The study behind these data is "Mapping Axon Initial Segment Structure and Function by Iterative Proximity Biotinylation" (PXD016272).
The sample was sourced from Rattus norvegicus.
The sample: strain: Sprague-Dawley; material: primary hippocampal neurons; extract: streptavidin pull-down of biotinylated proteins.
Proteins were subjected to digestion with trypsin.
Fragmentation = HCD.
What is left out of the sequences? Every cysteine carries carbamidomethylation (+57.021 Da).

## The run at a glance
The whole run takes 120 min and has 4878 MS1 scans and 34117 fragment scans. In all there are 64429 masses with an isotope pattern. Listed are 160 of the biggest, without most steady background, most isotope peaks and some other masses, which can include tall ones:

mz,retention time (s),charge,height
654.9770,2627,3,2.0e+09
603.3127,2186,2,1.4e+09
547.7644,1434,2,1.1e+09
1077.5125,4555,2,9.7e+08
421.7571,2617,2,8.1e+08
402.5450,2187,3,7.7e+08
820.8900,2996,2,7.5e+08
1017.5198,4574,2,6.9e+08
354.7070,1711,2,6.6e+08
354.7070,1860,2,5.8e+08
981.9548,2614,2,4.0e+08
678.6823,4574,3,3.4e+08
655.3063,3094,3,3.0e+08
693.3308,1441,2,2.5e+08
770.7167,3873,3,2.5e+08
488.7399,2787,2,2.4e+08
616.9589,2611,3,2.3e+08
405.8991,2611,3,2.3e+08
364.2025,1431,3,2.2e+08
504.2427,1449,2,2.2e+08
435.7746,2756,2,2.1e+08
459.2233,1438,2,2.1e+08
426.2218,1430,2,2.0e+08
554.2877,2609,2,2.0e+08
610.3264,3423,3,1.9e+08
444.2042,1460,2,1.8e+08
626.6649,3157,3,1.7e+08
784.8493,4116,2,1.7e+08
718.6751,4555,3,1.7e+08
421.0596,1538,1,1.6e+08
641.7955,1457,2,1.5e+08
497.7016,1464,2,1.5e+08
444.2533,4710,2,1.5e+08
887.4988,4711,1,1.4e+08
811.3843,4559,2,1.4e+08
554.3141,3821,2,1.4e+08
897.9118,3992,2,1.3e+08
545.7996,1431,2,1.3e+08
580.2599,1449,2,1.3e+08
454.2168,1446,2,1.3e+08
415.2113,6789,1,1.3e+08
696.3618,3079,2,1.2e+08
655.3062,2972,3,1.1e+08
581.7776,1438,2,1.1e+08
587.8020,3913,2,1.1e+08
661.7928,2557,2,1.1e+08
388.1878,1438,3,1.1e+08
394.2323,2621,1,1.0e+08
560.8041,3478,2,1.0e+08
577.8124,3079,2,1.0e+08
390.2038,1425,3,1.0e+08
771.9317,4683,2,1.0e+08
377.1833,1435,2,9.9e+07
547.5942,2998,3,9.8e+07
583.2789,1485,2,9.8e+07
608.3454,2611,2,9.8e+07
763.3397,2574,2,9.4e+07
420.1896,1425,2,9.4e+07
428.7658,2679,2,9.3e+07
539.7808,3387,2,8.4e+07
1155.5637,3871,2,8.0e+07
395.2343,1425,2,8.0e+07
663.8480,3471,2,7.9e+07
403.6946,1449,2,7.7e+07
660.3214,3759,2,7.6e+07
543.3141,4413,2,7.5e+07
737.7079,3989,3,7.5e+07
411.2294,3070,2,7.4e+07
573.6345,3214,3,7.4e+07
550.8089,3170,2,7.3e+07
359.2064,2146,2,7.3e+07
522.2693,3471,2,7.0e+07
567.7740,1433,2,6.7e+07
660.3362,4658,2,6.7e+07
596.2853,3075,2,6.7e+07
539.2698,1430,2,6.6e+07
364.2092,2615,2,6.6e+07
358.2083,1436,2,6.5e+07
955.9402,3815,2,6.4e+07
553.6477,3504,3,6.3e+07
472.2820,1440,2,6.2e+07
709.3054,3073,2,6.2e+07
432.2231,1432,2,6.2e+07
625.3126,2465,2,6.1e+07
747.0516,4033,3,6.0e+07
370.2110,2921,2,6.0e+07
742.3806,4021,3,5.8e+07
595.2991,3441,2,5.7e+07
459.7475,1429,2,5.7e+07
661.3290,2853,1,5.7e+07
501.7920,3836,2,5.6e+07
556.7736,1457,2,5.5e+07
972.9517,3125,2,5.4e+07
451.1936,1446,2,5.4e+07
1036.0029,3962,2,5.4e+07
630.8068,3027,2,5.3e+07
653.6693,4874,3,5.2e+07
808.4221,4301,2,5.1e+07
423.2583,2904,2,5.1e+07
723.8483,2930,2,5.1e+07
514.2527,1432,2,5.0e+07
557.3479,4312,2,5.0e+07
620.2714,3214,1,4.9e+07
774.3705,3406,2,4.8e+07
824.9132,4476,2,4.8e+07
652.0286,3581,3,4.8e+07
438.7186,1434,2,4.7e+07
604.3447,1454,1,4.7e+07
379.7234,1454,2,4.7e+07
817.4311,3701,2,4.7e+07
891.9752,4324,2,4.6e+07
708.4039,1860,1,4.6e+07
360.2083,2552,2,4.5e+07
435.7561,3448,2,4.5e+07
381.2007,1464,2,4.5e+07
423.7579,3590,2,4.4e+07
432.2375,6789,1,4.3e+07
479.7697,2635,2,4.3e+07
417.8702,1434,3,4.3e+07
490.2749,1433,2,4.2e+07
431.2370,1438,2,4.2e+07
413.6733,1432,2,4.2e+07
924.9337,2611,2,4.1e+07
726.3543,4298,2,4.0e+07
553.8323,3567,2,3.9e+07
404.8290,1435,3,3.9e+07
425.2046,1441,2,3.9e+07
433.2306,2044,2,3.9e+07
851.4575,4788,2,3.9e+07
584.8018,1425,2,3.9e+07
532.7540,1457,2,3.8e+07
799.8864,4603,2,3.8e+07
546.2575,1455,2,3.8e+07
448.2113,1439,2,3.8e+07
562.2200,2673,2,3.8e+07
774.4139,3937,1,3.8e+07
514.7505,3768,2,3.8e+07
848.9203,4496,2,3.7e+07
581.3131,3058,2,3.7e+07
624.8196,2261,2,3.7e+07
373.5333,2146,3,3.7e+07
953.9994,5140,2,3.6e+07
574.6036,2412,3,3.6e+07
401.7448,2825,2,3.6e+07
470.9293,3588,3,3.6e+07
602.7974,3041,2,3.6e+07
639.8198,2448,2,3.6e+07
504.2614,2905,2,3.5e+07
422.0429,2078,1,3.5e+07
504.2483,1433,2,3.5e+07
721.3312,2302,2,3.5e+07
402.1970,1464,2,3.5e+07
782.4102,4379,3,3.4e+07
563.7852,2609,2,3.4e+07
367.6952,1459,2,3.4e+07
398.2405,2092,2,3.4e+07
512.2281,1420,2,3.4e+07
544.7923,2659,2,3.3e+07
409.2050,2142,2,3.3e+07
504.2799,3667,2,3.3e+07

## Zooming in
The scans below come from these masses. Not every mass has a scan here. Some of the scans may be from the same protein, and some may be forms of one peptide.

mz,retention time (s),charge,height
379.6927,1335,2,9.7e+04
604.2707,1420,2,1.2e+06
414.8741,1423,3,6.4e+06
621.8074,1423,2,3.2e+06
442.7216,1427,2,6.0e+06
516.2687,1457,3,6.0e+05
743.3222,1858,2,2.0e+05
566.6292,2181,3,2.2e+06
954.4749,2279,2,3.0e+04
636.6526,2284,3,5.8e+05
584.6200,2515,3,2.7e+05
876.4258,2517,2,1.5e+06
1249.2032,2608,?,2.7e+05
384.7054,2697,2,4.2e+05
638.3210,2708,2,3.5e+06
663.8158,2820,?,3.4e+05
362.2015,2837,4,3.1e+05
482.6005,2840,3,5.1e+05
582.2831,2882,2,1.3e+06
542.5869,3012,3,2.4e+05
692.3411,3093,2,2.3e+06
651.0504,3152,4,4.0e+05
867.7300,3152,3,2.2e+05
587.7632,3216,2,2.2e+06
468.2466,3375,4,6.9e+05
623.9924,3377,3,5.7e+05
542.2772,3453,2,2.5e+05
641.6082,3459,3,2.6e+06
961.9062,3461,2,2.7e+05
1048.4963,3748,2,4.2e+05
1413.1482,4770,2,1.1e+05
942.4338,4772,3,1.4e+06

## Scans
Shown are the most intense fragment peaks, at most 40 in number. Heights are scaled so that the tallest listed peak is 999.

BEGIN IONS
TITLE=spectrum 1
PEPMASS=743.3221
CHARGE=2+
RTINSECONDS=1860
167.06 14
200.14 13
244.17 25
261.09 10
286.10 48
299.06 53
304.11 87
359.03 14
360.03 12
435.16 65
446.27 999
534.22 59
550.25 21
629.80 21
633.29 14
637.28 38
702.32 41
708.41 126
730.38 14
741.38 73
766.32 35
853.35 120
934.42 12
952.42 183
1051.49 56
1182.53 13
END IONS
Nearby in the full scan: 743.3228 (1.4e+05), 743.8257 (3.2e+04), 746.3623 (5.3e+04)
Peptide call: SSEMVVSESGSSDGK
Certainty: firm
Other contenders: none in contention
From: Ankyrin 3 (Ank3, A0ABK0M8U1)
Peak annotations:
b3-H2O: 286.10
b3: 304.11
b4: 435.16
b5: 534.22
y6: 550.25
b6: 633.29
y7: 637.28
b7-H2O: 702.32
y8: 766.32
y9: 853.35
y10-H2O: 934.42
y10: 952.42
y11: 1051.49
y12: 1182.53

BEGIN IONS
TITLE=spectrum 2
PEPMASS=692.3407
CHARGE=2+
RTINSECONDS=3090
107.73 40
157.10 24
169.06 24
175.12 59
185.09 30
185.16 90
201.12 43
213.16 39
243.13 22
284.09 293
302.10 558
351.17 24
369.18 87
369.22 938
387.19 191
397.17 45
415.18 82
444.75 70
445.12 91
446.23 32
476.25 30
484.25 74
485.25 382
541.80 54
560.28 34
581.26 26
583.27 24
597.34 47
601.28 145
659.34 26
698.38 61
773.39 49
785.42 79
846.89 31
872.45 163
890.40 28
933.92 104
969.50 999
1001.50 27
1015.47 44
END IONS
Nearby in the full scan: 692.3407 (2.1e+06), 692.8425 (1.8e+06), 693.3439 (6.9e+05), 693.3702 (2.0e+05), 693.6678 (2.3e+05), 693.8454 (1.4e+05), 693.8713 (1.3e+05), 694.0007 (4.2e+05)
Peptide call: EGDLPSSTLDPPR
Certainty: firm
Other contenders: none in contention
From: Ankyrin 3 (Ank3, A0ABK0M8U1)
Peak annotations:
internal-PS-CO: 157.10
b2-H2O: 169.06
y1: 175.12
internal-PS: 185.09
b3-H2O: 284.09
b3: 302.10
y3: 369.22
a4: 387.19
b4-H2O: 397.17
b4: 415.18
y9-H2O++: 476.25
y4: 484.25
y9++: 485.25
y10++: 541.80
b6-H2O: 581.26
y5: 597.34
internal-PSSTLD: 601.28
y6: 698.38
y7: 785.42
y8: 872.45
y9: 969.50

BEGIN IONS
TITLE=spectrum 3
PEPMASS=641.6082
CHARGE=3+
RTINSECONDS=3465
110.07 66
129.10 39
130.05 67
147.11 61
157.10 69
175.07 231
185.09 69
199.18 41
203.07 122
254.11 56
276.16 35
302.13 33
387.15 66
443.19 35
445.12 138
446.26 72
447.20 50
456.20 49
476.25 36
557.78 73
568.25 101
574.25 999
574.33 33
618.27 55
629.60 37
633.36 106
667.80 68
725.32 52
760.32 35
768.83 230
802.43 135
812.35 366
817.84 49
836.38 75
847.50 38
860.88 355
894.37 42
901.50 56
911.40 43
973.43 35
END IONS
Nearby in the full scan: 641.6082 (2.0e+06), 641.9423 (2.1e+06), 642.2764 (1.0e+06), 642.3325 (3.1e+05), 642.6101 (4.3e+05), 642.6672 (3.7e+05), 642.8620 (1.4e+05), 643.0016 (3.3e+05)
Peptide call: DSPSSDVFDHGSMDGLEK
Certainty: firm
Other contenders: none in contention
From: Ankyrin 3 (Ank3, A0ABK0M8U1)
Peak annotations:
Imm-H: 110.07
y1-H2O: 129.10
y1: 147.11
internal-SP-CO: 157.10
a2: 175.07
internal-SP: 185.09
b2: 203.07
y2: 276.16
internal-SDV: 302.13
b4: 387.15
y4: 446.26
y16+++: 574.25
y11++: 618.27
y12++: 667.80
y13++: 725.32
y14-NH3++: 760.32
y14++: 768.83
y15++: 812.35
y8: 836.38
y16++: 860.88
y9: 973.43

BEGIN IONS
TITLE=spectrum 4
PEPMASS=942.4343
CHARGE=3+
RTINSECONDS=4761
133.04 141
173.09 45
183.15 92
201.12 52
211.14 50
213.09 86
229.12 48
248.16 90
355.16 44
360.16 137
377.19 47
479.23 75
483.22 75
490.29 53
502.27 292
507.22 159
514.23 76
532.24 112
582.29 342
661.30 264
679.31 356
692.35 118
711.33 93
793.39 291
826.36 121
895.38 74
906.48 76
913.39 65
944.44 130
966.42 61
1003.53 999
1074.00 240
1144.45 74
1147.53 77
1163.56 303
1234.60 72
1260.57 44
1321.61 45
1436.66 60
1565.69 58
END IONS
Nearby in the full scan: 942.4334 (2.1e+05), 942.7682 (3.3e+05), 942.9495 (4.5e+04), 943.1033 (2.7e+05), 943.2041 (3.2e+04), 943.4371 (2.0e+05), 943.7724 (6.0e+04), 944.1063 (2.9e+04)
Peptide call: ATPDFFPEQQVEDSACPITSDLETK
Certainty: firm
Other contenders: none in contention
From: Ankyrin 3 (Ank3, A0ABK0M8U1)
Peak annotations:
Imm-C(cam): 133.04
b2: 173.09
internal-PI-CO: 183.15
internal-VE-CO: 201.12
internal-PI: 211.14
internal-PD: 213.09
internal-VE: 229.12
y2: 248.16
internal-PEQ: 355.16
internal-PDF: 360.16
internal-PEQQ: 483.22
y4: 490.29
y9++: 502.27
internal-PDFF: 507.22
b5-H2O: 514.23
b5: 532.24
y10++: 582.29
b6-H2O: 661.30
b6: 679.31
y6: 692.35
internal-PEQQVE: 711.33
y7: 793.39
y8: 906.48
y9: 1003.53
y19++: 1074.00
y20++: 1147.53
y10: 1163.56
y11: 1234.60
y13: 1436.66
y14: 1565.69

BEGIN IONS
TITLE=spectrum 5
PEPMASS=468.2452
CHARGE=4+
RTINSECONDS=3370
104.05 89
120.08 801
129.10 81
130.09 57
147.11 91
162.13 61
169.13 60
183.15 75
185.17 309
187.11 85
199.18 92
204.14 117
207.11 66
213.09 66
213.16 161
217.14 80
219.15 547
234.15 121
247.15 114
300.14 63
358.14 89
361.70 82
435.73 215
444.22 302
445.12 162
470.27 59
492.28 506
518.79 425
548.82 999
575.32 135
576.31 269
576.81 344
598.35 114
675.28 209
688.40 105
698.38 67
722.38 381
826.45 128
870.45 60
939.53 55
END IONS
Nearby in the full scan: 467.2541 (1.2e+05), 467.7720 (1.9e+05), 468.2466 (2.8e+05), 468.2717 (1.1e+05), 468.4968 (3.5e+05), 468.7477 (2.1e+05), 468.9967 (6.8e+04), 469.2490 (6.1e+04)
Peptide call: MSVQNDVLIFRPEHGK
Certainty: good
Other contenders: none in contention
From: Ankyrin 3 (Ank3, A0ABK0M8U1)
Peak annotations:
Imm-M: 104.05
Imm-F: 120.08
y1-H2O: 129.10
y1-NH3: 130.09
y1: 147.11
internal-VL-CO: 185.17
y2-NH3: 187.11
y2: 204.14
internal-VL: 213.16
b3-H2O: 300.14
internal-QND: 358.14
y7++: 435.73
y8++: 492.28
y9++: 548.82
y10++: 598.35
b6: 675.28
y14++: 826.45
y7: 870.45

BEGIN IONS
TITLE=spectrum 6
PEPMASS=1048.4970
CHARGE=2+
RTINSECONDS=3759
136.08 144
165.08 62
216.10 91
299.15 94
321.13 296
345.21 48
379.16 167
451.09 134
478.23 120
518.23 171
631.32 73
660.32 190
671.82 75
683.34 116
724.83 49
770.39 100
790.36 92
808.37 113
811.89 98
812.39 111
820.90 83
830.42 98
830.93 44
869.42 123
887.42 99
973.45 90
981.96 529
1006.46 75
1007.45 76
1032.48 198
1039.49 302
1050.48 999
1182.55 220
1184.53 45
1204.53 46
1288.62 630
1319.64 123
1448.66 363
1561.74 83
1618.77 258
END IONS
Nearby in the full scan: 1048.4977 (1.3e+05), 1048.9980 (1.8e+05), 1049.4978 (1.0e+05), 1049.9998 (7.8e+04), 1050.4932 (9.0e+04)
Peptide call: QSYVGLCPALDETETSPTK
Certainty: good
Other contenders: none in contention
From: Ankyrin 3 (Ank3, A0ABK0M8U1)
Peak annotations:
Imm-Y: 136.08
b2: 216.10
y3: 345.21
b3: 379.16
b4: 478.23
b5-NH3: 518.23
y13++: 724.83
b7-H2O: 790.36
b7: 808.37
y9: 1007.45
prec-H2O++: 1039.49
y12: 1288.62
y13: 1448.66
y14: 1561.74
y15: 1618.77

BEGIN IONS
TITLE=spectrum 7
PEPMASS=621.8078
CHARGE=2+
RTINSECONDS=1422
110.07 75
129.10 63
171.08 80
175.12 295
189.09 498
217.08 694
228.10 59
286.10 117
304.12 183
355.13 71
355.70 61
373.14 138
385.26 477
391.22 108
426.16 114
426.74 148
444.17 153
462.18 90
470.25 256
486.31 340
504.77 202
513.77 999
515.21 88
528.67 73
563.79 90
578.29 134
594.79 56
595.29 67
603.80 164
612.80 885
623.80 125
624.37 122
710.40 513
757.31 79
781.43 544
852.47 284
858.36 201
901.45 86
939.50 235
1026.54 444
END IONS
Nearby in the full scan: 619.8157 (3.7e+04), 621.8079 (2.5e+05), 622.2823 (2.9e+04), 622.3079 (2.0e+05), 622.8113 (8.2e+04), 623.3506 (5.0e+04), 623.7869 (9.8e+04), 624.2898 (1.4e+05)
Peptide call: SESSAASHTPIR
Certainty: firm
Other contenders: none in contention
From: Ankyrin 3 (Ank3, A0ABK0M8U1)
Peak annotations:
Imm-H: 110.07
y1: 175.12
a2: 189.09
b2: 217.08
b3-H2O: 286.10
b3: 304.12
y6++: 355.70
b4-H2O: 373.14
y3: 385.26
y7++: 391.22
y8++: 426.74
b5-H2O: 444.17
b5: 462.18
y9++: 470.25
y4: 486.31
y10-H2O++: 504.77
y10++: 513.77
b6-H2O: 515.21
y11++: 578.29
prec-H2O++: 612.80
y6: 710.40
b8: 757.31
y7: 781.43
y8: 852.47
b9: 858.36
y9: 939.50
y10: 1026.54

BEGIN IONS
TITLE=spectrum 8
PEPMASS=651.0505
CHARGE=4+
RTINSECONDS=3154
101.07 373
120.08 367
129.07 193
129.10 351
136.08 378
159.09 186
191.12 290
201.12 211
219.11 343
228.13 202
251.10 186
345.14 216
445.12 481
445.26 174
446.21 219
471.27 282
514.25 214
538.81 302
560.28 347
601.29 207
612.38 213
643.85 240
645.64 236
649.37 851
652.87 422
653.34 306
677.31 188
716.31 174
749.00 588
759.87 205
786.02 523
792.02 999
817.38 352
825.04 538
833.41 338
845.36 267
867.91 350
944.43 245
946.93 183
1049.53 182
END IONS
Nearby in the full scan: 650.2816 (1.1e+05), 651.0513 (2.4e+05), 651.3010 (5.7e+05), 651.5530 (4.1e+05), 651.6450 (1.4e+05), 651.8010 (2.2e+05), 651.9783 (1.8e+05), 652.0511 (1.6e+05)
Peptide call: GAVESQHFNSIDDEKVTYSEMSK
Certainty: good
Other contenders: none in contention
From: Ankyrin 3 (Ank3, A0ABK0M8U1)
Peak annotations:
a2: 101.07
Imm-F: 120.08
b2: 129.07
y1-H2O: 129.10
Imm-Y: 136.08
b3: 228.13
y10++: 601.29
y17+++: 677.31
y12++: 716.31
y19+++: 749.00
y20+++: 792.02
y21+++: 825.04
y7: 845.36
y8: 944.43
y16++: 946.93

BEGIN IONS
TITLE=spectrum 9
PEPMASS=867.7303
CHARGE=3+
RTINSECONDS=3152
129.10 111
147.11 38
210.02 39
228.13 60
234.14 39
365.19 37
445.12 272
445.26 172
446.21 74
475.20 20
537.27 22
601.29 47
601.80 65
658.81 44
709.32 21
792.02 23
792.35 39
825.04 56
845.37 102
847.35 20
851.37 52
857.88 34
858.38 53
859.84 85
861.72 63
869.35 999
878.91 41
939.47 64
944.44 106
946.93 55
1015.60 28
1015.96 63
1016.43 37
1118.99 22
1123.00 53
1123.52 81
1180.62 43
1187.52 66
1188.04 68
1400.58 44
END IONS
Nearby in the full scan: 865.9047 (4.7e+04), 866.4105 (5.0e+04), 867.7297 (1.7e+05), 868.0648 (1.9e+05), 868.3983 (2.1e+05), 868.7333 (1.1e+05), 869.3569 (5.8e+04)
Same neutral mass as scan 8, at another charge and at about the same time. Shared peaks include scan 8's b3, y7, y8, y10++, y16++, y20+++ and y21+++.
Peptide call: GAVESQHFNSIDDEKVTYSEMSK
Certainty: good
Other contenders: none in contention
From: Ankyrin 3 (Ank3, A0ABK0M8U1)
Peak annotations:
y1-H2O: 129.10
y1: 147.11
b3: 228.13
y2: 234.14
y3: 365.19
y10++: 601.29
y11++: 658.81
b7: 709.32
y20+++: 792.02
y21+++: 825.04
y7: 845.37
prec-H2O+++: 861.72
b16++: 878.91
y8: 944.44
y16++: 946.93
b20++: 1118.99
y19++: 1123.00
y20++: 1187.52
b13: 1400.58

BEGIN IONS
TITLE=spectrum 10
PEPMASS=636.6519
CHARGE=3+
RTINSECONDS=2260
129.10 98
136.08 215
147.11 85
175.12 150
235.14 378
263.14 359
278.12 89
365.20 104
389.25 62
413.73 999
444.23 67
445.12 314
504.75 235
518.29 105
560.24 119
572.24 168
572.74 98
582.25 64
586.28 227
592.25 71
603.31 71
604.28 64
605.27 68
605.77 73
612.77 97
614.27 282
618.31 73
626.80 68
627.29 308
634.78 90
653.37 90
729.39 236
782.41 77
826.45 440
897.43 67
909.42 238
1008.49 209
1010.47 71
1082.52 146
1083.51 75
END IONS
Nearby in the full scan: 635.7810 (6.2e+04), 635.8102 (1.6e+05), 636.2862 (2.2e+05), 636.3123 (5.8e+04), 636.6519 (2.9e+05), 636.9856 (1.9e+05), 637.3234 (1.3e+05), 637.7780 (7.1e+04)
Peptide call: VPSQQIEDGQPPEEAKR
Certainty: good
Other contenders: none in contention
From: Ankyrin 3 (Ank3, A0ABK0M8U1)
Peak annotations:
y1: 175.12
y6++: 365.20
y7++: 413.73
b6: 653.37
y6: 729.39
b7: 782.41
y7: 826.45
b8: 897.43
b10: 1082.52

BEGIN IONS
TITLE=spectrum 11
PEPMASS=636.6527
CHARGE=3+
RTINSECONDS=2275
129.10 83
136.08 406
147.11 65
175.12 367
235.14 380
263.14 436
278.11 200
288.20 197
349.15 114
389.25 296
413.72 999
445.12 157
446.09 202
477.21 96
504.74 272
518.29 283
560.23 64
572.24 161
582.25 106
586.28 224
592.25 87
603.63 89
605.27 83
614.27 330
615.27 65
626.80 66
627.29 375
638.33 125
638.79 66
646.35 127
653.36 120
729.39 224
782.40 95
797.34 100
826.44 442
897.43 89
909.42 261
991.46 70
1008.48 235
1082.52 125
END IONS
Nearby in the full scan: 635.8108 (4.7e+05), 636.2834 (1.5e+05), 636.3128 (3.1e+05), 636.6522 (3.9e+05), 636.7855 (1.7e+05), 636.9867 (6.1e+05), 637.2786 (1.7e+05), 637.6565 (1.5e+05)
The same precursor as scan 10 and at about the same time. Recurring here: that scan's b6, b7, b8, b10, y1, y6, y7 and y7++.
Peptide call: VPSQQIEDGQPPEEAKR
Certainty: good
Other contenders: none in contention
From: Ankyrin 3 (Ank3, A0ABK0M8U1)
Peak annotations:
y1: 175.12
y7++: 413.72
y16+++: 603.63
b6: 653.36
y6: 729.39
b7: 782.40
y7: 826.44
b8: 897.43
b10: 1082.52

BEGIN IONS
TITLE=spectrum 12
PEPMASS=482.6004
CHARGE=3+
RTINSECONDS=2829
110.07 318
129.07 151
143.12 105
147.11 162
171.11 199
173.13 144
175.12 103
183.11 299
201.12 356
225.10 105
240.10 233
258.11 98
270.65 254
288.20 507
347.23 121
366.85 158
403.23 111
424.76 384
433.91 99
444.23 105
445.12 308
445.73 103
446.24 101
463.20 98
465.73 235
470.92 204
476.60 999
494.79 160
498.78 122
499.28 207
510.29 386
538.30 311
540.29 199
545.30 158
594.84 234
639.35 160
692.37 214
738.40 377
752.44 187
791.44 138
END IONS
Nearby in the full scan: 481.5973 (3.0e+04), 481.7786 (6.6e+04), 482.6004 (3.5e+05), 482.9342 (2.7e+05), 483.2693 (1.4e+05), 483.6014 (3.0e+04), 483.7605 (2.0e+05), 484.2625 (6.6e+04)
Peptide call: EQLSHVLVHDIR
Certainty: firm
Other contenders: none in contention
From: Ankyrin 3 (Ank3, A0ABK0M8U1)
Peak annotations:
Imm-H: 110.07
internal-LS-CO: 173.13
y1: 175.12
internal-LS-H2O: 183.11
internal-LS: 201.12
internal-SH: 225.10
b2-H2O: 240.10
b2: 258.11
y4++: 270.65
y2: 288.20
y3: 403.23
prec-H2O+++: 476.60
y8++: 494.79
y9++: 538.30
y4: 540.29
y10++: 594.84
y5: 639.35
y6: 752.44

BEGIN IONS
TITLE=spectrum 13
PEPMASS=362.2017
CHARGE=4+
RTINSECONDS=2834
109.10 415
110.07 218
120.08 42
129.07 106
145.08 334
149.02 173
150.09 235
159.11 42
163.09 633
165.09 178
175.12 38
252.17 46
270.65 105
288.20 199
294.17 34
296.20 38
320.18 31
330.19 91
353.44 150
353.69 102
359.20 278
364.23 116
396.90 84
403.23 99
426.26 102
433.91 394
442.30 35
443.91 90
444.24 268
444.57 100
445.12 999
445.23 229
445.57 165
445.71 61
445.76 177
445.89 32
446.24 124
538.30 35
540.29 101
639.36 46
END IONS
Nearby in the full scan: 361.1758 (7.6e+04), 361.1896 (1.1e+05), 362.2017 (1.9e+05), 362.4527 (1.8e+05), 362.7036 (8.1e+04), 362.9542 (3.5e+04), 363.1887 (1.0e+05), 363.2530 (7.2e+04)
Same neutral mass as scan 12, in a different charge state and at about the same time. Recurring here: scan 12's y1, y2, y3, y4, y4++, y5 and y9++.
Peptide call: EQLSHVLVHDIR
Certainty: firm
Other contenders: none in contention
From: Ankyrin 3 (Ank3, A0ABK0M8U1)
Peak annotations:
Imm-H: 110.07
y1: 175.12
y4++: 270.65
y2: 288.20
y5++: 320.18
y8+++: 330.19
y9+++: 359.20
y10+++: 396.90
y3: 403.23
y7++: 426.26
y9++: 538.30
y4: 540.29
y5: 639.36

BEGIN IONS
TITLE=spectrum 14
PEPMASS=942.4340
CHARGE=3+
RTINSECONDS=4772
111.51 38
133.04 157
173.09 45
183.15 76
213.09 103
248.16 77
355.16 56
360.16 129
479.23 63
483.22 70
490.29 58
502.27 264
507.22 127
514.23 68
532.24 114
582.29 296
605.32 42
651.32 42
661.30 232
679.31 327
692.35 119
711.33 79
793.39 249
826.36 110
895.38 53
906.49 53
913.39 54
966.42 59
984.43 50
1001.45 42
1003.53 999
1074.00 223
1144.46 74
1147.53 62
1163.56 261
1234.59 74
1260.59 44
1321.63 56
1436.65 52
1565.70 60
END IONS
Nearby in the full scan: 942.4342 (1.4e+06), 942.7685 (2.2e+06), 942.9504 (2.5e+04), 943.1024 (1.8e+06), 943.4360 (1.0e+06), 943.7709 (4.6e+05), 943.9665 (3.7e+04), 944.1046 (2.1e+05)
Same precursor as scan 4 and at about the same time. Shared peaks include scan 4's y9++, y10, y10++, y11, y13, y14, y19++ and y20++.
Peptide call: ATPDFFPEQQVEDSACPITSDLETK
Certainty: firm
Other contenders: none in contention
From: Ankyrin 3 (Ank3, A0ABK0M8U1)
Peak annotations:
Imm-C(cam): 133.04
b2: 173.09
internal-PD: 213.09
y2: 248.16
internal-PEQ: 355.16
internal-PDF: 360.16
internal-PEQQ: 483.22
y4: 490.29
y9++: 502.27
internal-PDFF: 507.22
b5-H2O: 514.23
b5: 532.24
y10++: 582.29
y5: 605.32
a6: 651.32
b6-H2O: 661.30
b6: 679.31
y6: 692.35
internal-PEQQVE: 711.33
y7: 793.39
y8: 906.49
y9: 1003.53
y19++: 1074.00
y20++: 1147.53
y10: 1163.56
y11: 1234.59
b11: 1260.59
y12: 1321.63
y13: 1436.65
y14: 1565.70

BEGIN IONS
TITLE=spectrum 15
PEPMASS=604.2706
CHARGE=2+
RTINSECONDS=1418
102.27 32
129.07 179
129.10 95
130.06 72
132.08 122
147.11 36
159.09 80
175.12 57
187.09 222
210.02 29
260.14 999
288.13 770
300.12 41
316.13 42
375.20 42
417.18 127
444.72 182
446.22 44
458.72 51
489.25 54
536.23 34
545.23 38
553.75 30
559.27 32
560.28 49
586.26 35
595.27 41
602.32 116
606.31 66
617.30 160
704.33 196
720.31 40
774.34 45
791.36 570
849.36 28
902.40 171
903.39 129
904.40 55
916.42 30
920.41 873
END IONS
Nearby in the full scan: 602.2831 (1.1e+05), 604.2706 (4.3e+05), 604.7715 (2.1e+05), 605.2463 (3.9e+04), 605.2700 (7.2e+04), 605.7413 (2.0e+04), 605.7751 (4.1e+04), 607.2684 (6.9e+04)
Peptide call: TWESSGANNNK
Certainty: firm
Other contenders: none in contention
From: Ankyrin 3 (Ank3, A0ABK0M8U1)
Peak annotations:
internal-GA: 129.07
y1-H2O: 129.10
y1: 147.11
Imm-W: 159.09
a2: 260.14
b2: 288.13
internal-WE: 316.13
y3: 375.20
b3: 417.18
y10-NH3++: 545.23
y10++: 553.75
y5: 560.28
prec-H2O++: 595.27
y6: 617.30
y7: 704.33
y8-NH3: 774.34
y8: 791.36
y9-H2O: 902.40
y9-NH3: 903.39
y9: 920.41

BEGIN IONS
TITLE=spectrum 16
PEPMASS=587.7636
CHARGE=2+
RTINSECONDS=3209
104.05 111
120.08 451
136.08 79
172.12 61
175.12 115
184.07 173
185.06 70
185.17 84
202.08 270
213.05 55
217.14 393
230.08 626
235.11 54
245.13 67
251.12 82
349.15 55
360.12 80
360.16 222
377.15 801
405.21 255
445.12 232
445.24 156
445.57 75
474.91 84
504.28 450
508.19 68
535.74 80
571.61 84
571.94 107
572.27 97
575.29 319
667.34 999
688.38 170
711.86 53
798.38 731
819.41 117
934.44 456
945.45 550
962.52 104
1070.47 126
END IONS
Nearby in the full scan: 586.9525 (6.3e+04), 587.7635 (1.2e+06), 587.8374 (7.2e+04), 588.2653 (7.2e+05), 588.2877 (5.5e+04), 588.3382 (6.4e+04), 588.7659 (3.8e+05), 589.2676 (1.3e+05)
Peptide call: NDFMYVTER
Certainty: firm
Other contenders: none in contention
From: Ankyrin 3 (Ank3, A0ABK0M8U1)
Peak annotations:
Imm-M: 104.05
Imm-F: 120.08
Imm-Y: 136.08
y1: 175.12
a2: 202.08
b2-NH3: 213.05
b2: 230.08
a3: 349.15
b3-NH3: 360.12
b3: 377.15
y3: 405.21
y4: 504.28
b4: 508.19
y5: 667.34
y6: 798.38
y7: 945.45

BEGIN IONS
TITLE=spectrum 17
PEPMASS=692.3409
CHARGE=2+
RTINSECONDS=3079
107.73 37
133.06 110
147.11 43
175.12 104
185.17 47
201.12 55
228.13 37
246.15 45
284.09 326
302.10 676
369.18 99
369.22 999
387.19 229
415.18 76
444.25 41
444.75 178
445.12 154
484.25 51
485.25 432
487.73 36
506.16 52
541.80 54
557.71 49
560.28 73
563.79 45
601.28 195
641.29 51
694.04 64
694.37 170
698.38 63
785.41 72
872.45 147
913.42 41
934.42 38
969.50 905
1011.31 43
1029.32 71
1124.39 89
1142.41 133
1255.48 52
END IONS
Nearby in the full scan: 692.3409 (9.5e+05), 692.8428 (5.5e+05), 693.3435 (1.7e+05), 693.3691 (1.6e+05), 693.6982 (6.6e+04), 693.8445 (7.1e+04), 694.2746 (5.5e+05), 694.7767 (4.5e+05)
The same precursor as scan 2 and at about the same time. Shared peaks include scan 2's y3, y4, y6, y7, y8, y9, y9++ and y10++.
Peptide call: EGDLPSSTLDPPR
Certainty: firm
Other contenders: none in contention
From: Ankyrin 3 (Ank3, A0ABK0M8U1)
Peak annotations:
y1: 175.12
b3-H2O: 284.09
b3: 302.10
y3: 369.22
a4: 387.19
b4: 415.18
y4: 484.25
y9++: 485.25
y10++: 541.80
internal-PSSTLD: 601.28
y6: 698.38
y7: 785.41
y8: 872.45
y9: 969.50

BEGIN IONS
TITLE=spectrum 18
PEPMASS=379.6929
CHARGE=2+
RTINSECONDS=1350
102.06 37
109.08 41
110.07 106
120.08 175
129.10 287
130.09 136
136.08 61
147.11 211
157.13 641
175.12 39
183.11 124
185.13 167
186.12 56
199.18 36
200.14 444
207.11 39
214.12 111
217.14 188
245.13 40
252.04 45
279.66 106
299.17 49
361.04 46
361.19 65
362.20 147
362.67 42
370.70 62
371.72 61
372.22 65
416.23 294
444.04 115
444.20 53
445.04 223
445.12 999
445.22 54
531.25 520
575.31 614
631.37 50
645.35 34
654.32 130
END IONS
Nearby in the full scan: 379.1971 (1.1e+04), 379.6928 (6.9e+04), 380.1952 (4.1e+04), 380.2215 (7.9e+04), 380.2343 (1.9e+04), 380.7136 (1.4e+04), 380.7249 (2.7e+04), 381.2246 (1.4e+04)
Peptide call: NLDGPSR
Certainty: good
Other contenders: none in contention
From: Ankyrin 3 (Ank3, A0ABK0M8U1)
Peak annotations:
y1: 175.12
a2: 200.14
y4: 416.23
y5: 531.25

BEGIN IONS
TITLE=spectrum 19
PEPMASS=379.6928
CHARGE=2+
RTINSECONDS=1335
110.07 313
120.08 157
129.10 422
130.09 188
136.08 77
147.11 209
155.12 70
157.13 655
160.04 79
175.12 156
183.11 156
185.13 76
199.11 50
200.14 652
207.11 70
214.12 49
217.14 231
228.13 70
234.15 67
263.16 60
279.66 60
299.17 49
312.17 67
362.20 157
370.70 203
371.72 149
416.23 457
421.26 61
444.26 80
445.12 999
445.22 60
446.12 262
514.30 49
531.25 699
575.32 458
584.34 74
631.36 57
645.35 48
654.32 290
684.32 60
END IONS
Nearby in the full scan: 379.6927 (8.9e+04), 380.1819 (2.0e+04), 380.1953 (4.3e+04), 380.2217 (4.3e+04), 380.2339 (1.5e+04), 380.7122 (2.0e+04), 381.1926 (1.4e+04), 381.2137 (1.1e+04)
Same precursor as scan 18 and at about the same time. Shared peaks include scan 18's y1, y4 and y5.
Peptide call: NLDGPSR
Certainty: good
Other contenders: none in contention
From: Ankyrin 3 (Ank3, A0ABK0M8U1)
Peak annotations:
y1: 175.12
a2: 200.14
b2: 228.13
y4: 416.23
y5: 531.25

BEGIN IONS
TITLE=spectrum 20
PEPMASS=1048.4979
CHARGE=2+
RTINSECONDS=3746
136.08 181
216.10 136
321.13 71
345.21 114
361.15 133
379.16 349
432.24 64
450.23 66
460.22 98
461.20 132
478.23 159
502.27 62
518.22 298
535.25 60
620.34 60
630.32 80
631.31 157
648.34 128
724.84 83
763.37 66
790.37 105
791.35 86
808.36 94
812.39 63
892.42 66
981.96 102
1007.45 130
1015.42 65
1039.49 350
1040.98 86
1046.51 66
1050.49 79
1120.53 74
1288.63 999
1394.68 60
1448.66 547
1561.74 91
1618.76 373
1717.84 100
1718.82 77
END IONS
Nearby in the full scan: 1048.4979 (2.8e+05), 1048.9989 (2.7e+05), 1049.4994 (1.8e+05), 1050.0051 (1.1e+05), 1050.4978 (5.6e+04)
The same precursor as scan 6 and at about the same time. Recurring here: that scan's b7, y3, y9, y12, y13, y13++, y14 and y15.
Peptide call: QSYVGLCPALDETETSPTK
Certainty: firm
Other contenders: none in contention
From: Ankyrin 3 (Ank3, A0ABK0M8U1)
Peak annotations:
Imm-Y: 136.08
b2: 216.10
y3: 345.21
b3-H2O: 361.15
b3: 379.16
y4: 432.24
a4: 450.23
b4-H2O: 460.22
b4-NH3: 461.20
b4: 478.23
b5-NH3: 518.22
b5: 535.25
a6: 620.34
b6-H2O: 630.32
b6-NH3: 631.31
b6: 648.34
y13++: 724.84
b7-NH3: 791.35
b7: 808.36
y8: 892.42
y9: 1007.45
prec-H2O++: 1039.49
y10: 1120.53
y12: 1288.63
y13: 1448.66
y14: 1561.74
y15: 1618.76
y16: 1717.84

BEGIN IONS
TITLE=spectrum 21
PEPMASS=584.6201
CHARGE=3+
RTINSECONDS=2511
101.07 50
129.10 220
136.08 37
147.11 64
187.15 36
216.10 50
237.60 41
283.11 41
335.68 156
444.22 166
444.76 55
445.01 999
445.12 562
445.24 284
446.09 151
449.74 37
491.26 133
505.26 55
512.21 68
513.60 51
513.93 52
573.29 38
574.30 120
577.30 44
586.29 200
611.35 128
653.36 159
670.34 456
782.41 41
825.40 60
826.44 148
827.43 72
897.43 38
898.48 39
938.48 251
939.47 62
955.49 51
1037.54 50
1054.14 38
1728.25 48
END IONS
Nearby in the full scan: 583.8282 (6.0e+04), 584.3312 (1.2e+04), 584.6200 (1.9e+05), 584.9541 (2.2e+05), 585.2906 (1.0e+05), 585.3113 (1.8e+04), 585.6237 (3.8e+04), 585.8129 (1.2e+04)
Compared with scan 10, this peptide measures about 156.10 Da lighter. Recurring here: scan 10's b6, b7 and b8. Shifted by that mass, divided by the ion's charge: scan 10's y6 to 573.29 (y5 here), y7 to 670.34 (y6 here), y7++ to 335.68 (y6++ here).
Peptide call: VPSQQIEDGQPPEEAK
Certainty: good
Other contenders: none in contention
From: Ankyrin 3 (Ank3, A0ABK0M8U1)
Peak annotations:
Imm-Q: 101.07
y1-H2O: 129.10
y1: 147.11
y6++: 335.68
y5: 573.29
b6: 653.36
y6: 670.34
b7: 782.41
b8: 897.43

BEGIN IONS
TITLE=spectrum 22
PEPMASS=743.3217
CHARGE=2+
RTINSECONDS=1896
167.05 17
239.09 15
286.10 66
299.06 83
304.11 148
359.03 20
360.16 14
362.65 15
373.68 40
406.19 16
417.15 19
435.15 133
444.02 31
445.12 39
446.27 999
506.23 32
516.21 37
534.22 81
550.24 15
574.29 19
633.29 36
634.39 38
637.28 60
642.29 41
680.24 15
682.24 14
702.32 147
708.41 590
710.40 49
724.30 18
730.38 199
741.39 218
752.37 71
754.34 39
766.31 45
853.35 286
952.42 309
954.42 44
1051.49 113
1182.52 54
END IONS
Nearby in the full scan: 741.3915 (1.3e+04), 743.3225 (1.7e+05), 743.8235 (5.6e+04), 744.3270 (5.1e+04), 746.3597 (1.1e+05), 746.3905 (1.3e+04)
The same precursor as scan 1. Shared peaks include that scan's b6, y6, y7, y8, y9, y10, y11 and y12.
Peptide call: SSEMVVSESGSSDGK
Certainty: firm
Other contenders: none in contention
From: Ankyrin 3 (Ank3, A0ABK0M8U1)
Peak annotations:
b3-H2O: 286.10
b3: 304.11
internal-EMV: 360.16
y4: 406.19
b4-H2O: 417.15
b4: 435.15
a5: 506.23
b5-H2O: 516.21
b5: 534.22
y6: 550.24
b6: 633.29
y7: 637.28
y8: 766.31
y9: 853.35
y10: 952.42
y11: 1051.49
y12: 1182.52

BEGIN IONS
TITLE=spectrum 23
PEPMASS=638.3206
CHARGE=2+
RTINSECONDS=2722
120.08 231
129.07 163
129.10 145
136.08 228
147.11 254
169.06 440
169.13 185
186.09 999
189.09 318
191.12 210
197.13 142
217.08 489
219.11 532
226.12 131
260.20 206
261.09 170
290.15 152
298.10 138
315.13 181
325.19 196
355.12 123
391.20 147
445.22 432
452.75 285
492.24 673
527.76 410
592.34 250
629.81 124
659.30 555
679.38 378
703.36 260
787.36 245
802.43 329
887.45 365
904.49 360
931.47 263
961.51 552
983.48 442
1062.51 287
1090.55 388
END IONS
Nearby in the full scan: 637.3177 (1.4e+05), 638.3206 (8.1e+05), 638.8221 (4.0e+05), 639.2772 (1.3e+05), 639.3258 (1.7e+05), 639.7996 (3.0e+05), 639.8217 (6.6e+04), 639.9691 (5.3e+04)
Peptide call: GQEGPQSGFQLK
Certainty: firm
Other contenders: none in contention
From: Ankyrin 3 (Ank3, A0ABK0M8U1)
Peak annotations:
Imm-F: 120.08
y1-H2O: 129.10
y1: 147.11
b2-NH3: 169.06
b2: 186.09
internal-PQ: 226.12
y2: 260.20
b3-NH3: 298.10
b3: 315.13
b4-NH3: 355.12
y8++: 452.75
y5: 592.34
prec-NH3++: 629.81
y6: 679.38
y8-NH3: 887.45
y8: 904.49
y9: 961.51
y10: 1090.55
Likely also present: FAAPVQPEEER (2+), giving b2 219.11, b3 290.15, y5 659.30, y6 787.36, y8 983.48

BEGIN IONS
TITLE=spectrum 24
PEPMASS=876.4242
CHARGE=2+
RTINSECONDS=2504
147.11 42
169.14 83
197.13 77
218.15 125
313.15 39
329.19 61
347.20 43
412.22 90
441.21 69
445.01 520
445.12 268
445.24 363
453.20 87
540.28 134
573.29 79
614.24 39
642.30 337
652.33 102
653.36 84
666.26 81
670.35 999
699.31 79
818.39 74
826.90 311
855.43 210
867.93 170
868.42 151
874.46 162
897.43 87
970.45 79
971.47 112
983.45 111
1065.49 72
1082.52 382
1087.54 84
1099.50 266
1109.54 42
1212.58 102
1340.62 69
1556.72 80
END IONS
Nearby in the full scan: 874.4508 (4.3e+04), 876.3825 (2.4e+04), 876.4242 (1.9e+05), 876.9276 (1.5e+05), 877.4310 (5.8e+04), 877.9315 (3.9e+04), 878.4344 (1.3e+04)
The same neutral mass as scan 21, at another charge and at about the same time. The peaks in common include that scan's b6, b8, y1, y5 and y6.
Peptide call: VPSQQIEDGQPPEEAK
Certainty: firm
Other contenders: none in contention
From: Ankyrin 3 (Ank3, A0ABK0M8U1)
Peak annotations:
y1: 147.11
a2: 169.14
b2: 197.13
y2: 218.15
internal-PSQ: 313.15
y3-H2O: 329.19
y3: 347.20
b4: 412.22
internal-PSQQ: 441.21
internal-PPEE: 453.20
b5: 540.28
y5: 573.29
y6-H2O: 652.33
b6: 653.36
y6: 670.35
y15-NH3++: 818.39
y15++: 826.90
y8: 855.43
prec-NH3++: 867.93
b8: 897.43
y9: 970.45
b10-NH3: 1065.49
b10: 1082.52
y10: 1099.50
y11: 1212.58
y12: 1340.62

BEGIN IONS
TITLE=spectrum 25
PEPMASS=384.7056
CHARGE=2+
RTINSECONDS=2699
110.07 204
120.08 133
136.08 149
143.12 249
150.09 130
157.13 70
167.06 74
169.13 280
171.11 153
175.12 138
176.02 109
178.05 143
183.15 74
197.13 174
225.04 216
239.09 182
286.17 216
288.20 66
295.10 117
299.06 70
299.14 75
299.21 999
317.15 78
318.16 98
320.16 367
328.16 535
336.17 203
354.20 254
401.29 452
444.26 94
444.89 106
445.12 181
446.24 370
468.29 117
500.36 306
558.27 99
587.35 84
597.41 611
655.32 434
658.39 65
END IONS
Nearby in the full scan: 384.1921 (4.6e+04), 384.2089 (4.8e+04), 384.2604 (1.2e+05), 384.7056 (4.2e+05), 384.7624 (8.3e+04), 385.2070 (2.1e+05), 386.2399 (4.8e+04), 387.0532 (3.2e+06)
Peptide call: LPTHPGF
Certainty: good
Other contenders: none in contention
From: Ankyrin 3 (Ank3, A0ABK0M8U1)
Peak annotations:
Imm-H: 110.07
Imm-F: 120.08
a2: 183.15
y3: 320.16
y6++: 328.16
internal-PTH: 336.17
y5: 558.27
y6: 655.32

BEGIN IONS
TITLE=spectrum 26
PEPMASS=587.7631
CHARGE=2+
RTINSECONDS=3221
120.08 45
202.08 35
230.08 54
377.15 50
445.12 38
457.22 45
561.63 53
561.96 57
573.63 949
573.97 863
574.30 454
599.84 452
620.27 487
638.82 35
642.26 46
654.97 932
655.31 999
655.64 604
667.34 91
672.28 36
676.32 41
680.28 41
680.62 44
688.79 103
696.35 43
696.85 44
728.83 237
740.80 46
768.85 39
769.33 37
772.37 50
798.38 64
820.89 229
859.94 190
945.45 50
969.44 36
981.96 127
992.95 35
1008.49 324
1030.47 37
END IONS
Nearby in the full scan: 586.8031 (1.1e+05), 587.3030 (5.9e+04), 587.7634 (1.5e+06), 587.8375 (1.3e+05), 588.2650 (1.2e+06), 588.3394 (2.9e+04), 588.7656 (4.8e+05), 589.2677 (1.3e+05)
The same precursor as scan 16 and at about the same time. Shared peaks include scan 16's b2, b3, y5, y6 and y7.
Peptide call: NDFMYVTER
Certainty: good
Other contenders: none in contention
From: Ankyrin 3 (Ank3, A0ABK0M8U1)
Peak annotations:
Imm-F: 120.08
a2: 202.08
b2: 230.08
b3: 377.15
y5: 667.34
y6: 798.38
y7: 945.45

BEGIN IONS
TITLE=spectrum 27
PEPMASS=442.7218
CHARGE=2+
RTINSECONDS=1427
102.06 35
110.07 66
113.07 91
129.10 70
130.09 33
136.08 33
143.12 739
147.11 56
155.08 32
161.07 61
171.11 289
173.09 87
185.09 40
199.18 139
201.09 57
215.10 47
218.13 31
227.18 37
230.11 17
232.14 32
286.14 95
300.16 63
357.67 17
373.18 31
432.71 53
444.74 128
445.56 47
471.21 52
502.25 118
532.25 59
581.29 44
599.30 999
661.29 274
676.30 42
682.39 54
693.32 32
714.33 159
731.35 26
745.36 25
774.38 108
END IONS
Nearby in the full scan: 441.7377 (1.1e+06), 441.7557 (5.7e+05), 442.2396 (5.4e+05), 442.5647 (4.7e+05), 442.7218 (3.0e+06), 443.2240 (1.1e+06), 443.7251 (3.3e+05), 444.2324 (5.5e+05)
Peptide call: AVDPPEEK
Certainty: good
Other contenders: none in contention
From: Ankyrin 3 (Ank3, A0ABK0M8U1)
Peak annotations:
Imm-E: 102.06
y1-H2O: 129.10
y1-NH3: 130.09
a2: 143.12
y1: 147.11
b2: 171.11
internal-VD: 215.10
b3: 286.14
y5++: 300.16
y6++: 357.67
y4: 502.25
y5-H2O: 581.29
y5: 599.30
y6: 714.33

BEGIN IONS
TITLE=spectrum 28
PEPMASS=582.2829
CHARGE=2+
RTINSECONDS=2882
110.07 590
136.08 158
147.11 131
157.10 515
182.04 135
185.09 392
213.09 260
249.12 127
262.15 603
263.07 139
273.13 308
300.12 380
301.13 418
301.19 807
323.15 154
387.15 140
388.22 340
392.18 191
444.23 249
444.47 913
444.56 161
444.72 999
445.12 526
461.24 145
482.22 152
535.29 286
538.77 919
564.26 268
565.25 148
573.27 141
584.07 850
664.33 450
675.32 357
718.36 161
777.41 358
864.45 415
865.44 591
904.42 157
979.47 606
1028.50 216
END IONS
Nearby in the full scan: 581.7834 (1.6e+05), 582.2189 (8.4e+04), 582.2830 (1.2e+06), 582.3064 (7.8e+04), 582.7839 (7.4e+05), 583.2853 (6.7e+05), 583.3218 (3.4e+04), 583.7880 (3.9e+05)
Peptide call: SPDSLEFSPGK
Certainty: firm
Other contenders: none in contention
From: Ankyrin 3 (Ank3, A0ABK0M8U1)
Peak annotations:
y1: 147.11
a2: 157.10
b2: 185.09
internal-PD: 213.09
b3: 300.12
y3: 301.19
b4: 387.15
y4: 388.22
b5-H2O: 482.22
y5: 535.29
y10++: 538.77
prec-H2O++: 573.27
y6: 664.33
y7: 777.41
y8: 864.45
y9: 979.47

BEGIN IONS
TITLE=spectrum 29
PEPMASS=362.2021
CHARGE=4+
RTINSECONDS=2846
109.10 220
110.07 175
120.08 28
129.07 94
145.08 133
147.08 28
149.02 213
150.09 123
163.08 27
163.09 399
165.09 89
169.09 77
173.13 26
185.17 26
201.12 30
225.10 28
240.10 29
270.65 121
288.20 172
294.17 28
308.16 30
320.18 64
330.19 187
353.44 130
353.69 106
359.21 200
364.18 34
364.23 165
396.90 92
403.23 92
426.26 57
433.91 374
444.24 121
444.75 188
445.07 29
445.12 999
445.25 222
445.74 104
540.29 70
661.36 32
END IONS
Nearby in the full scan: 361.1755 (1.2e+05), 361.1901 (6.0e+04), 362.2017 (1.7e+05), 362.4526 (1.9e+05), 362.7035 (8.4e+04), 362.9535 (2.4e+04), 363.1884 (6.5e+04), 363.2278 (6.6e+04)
Same neutral mass as scan 12, at another charge and at about the same time. The peaks in common include scan 12's y2, y3, y4 and y4++.
Peptide call: EQLSHVLVHDIR
Certainty: firm
Other contenders: none in contention
From: Ankyrin 3 (Ank3, A0ABK0M8U1)
Peak annotations:
Imm-H: 110.07
b2-H2O: 240.10
y4++: 270.65
y2: 288.20
y5++: 320.18
y8+++: 330.19
y9+++: 359.21
y10+++: 396.90
y3: 403.23
y7++: 426.26
b8-H2O++: 444.75
y4: 540.29

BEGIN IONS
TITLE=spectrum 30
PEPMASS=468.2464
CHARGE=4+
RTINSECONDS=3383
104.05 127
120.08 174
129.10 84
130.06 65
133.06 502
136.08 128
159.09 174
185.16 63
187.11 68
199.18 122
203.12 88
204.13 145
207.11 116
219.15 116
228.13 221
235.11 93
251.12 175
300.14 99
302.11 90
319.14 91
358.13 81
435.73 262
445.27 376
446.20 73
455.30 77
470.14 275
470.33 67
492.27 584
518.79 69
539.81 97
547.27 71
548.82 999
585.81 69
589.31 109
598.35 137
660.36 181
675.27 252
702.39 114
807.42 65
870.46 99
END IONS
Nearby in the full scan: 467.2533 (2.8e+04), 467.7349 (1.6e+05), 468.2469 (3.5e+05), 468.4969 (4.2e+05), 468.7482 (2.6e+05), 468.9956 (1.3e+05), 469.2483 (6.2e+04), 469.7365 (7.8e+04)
Same precursor as scan 5 and at about the same time. Recurring here: scan 5's b6, y2, y7, y7++, y8++, y9++ and y10++.
Peptide call: MSVQNDVLIFRPEHGK
Certainty: good
Other contenders: none in contention
From: Ankyrin 3 (Ank3, A0ABK0M8U1)
Peak annotations:
Imm-M: 104.05
Imm-F: 120.08
y1-H2O: 129.10
y2-NH3: 187.11
y2: 204.13
internal-VQ: 228.13
b3-H2O: 300.14
internal-QND: 358.13
y7++: 435.73
b4: 446.20
y8++: 492.27
y9-H2O++: 539.81
y9++: 548.82
y10++: 598.35
b6: 675.27
y7: 870.46

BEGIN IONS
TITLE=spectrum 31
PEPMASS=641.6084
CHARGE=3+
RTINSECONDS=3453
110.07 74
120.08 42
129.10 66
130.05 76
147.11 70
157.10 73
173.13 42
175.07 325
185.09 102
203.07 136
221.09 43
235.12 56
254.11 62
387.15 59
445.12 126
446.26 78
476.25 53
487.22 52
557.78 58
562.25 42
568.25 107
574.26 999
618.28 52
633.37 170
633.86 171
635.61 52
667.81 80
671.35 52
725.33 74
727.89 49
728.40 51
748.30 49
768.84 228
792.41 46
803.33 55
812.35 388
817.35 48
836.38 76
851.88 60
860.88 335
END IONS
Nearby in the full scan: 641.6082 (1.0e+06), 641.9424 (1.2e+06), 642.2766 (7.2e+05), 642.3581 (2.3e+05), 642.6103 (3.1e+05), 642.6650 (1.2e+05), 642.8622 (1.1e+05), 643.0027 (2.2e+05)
The same precursor as scan 3 and at about the same time. Recurring here: scan 3's y8, y11++, y12++, y13++, y14++, y15++, y16++ and y16+++.
Peptide call: DSPSSDVFDHGSMDGLEK
Certainty: firm
Other contenders: none in contention
From: Ankyrin 3 (Ank3, A0ABK0M8U1)
Peak annotations:
Imm-H: 110.07
Imm-F: 120.08
y1-H2O: 129.10
y1: 147.11
internal-SP-CO: 157.10
a2: 175.07
internal-SP: 185.09
b2: 203.07
b4: 387.15
y4: 446.26
y9++: 487.22
y16+++: 574.26
y11++: 618.28
prec-H2O+++: 635.61
y12++: 667.81
y13++: 725.33
y14++: 768.84
y15++: 812.35
b8-H2O: 817.35
y8: 836.38
y16-H2O++: 851.88
y16++: 860.88

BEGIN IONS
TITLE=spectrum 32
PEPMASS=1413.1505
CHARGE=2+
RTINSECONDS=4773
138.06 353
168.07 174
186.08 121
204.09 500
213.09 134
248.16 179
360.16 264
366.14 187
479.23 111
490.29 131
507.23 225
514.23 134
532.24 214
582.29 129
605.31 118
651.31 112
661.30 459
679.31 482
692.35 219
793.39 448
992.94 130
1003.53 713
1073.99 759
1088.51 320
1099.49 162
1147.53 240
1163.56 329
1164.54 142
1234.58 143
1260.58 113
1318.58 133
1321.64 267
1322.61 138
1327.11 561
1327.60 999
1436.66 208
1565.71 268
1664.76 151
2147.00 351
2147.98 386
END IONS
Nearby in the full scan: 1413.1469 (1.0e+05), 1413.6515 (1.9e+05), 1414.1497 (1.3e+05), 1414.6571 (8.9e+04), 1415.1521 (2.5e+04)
Same neutral mass as scan 4, at another charge and at about the same time. The peaks in common include scan 4's y6, y7, y9, y10, y13, y14, y19++ and y20++.
Peptide call: ATPDFFPEQQVEDSACPITSDLETK
Certainty: firm
Other contenders: none in contention
From: Ankyrin 3 (Ank3, A0ABK0M8U1)
Peak annotations:
internal-PD: 213.09
y2: 248.16
internal-PDF: 360.16
y4: 490.29
internal-PDFF: 507.23
b5-H2O: 514.23
b5: 532.24
internal-PEQQV: 582.29
y5: 605.31
b6-H2O: 661.30
b6: 679.31
y6: 692.35
y7: 793.39
y9: 1003.53
y19++: 1073.99
y20++: 1147.53
y10: 1163.56
b11: 1260.58
y23-NH3++: 1318.58
y12: 1321.64
y23++: 1327.11
y23++ iso1: 1327.60
y13: 1436.66
y14: 1565.71
y15: 1664.76
y19: 2147.00

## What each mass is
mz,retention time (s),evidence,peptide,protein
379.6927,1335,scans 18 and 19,NLDGPSR,Ank3
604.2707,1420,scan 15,TWESSGANNNK,Ank3
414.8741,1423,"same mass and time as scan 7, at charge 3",SESSAASHTPIR,Ank3
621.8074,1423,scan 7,SESSAASHTPIR,Ank3
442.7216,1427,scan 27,AVDPPEEK,Ank3
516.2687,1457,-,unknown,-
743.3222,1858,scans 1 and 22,SSEMVVSESGSSDGK,Ank3
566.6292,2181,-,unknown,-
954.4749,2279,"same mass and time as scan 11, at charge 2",VPSQQIEDGQPPEEAKR,Ank3
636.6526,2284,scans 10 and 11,VPSQQIEDGQPPEEAKR,Ank3
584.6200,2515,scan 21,VPSQQIEDGQPPEEAK,Ank3
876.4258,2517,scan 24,VPSQQIEDGQPPEEAK,Ank3
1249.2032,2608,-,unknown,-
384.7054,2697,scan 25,LPTHPGF,Ank3
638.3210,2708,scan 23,GQEGPQSGFQLK,Ank3
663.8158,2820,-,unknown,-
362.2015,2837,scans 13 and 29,EQLSHVLVHDIR,Ank3
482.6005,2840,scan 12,EQLSHVLVHDIR,Ank3
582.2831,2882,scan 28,SPDSLEFSPGK,Ank3
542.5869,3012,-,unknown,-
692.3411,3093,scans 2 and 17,EGDLPSSTLDPPR,Ank3
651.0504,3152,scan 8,GAVESQHFNSIDDEKVTYSEMSK,Ank3
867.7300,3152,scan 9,GAVESQHFNSIDDEKVTYSEMSK,Ank3
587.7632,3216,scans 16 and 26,NDFMYVTER,Ank3
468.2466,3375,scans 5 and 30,MSVQNDVLIFRPEHGK,Ank3
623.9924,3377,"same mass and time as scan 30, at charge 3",MSVQNDVLIFRPEHGK,Ank3
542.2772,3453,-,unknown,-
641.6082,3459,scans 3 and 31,DSPSSDVFDHGSMDGLEK,Ank3
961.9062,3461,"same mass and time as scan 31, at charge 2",DSPSSDVFDHGSMDGLEK,Ank3
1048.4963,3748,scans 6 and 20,QSYVGLCPALDETETSPTK,Ank3
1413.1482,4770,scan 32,ATPDFFPEQQVEDSACPITSDLETK,Ank3
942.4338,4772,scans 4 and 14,ATPDFFPEQQVEDSACPITSDLETK,Ank3

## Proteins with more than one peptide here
- Scans 1, 2, 3, 4, 5, 6, 7, 8, 9, 10, 11, 12, 13, 14, 15, 16, 17, 18, 19, 20, 21, 22, 23, 24, 25, 26, 27, 28, 29, 30, 31 and 32: 18 peptides of Ankyrin 3 (Ank3, A0ABK0M8U1). These scans cover residues 2631-2647, 2655-2666, 2692-2698, 2709-2715, 2723-2761, 2771-2795, 2805-2815, 2819-2830, 2847-2855, 2889-2901, 2903-2914, 2953-2975 and 2980-3027 of its 4292 residues.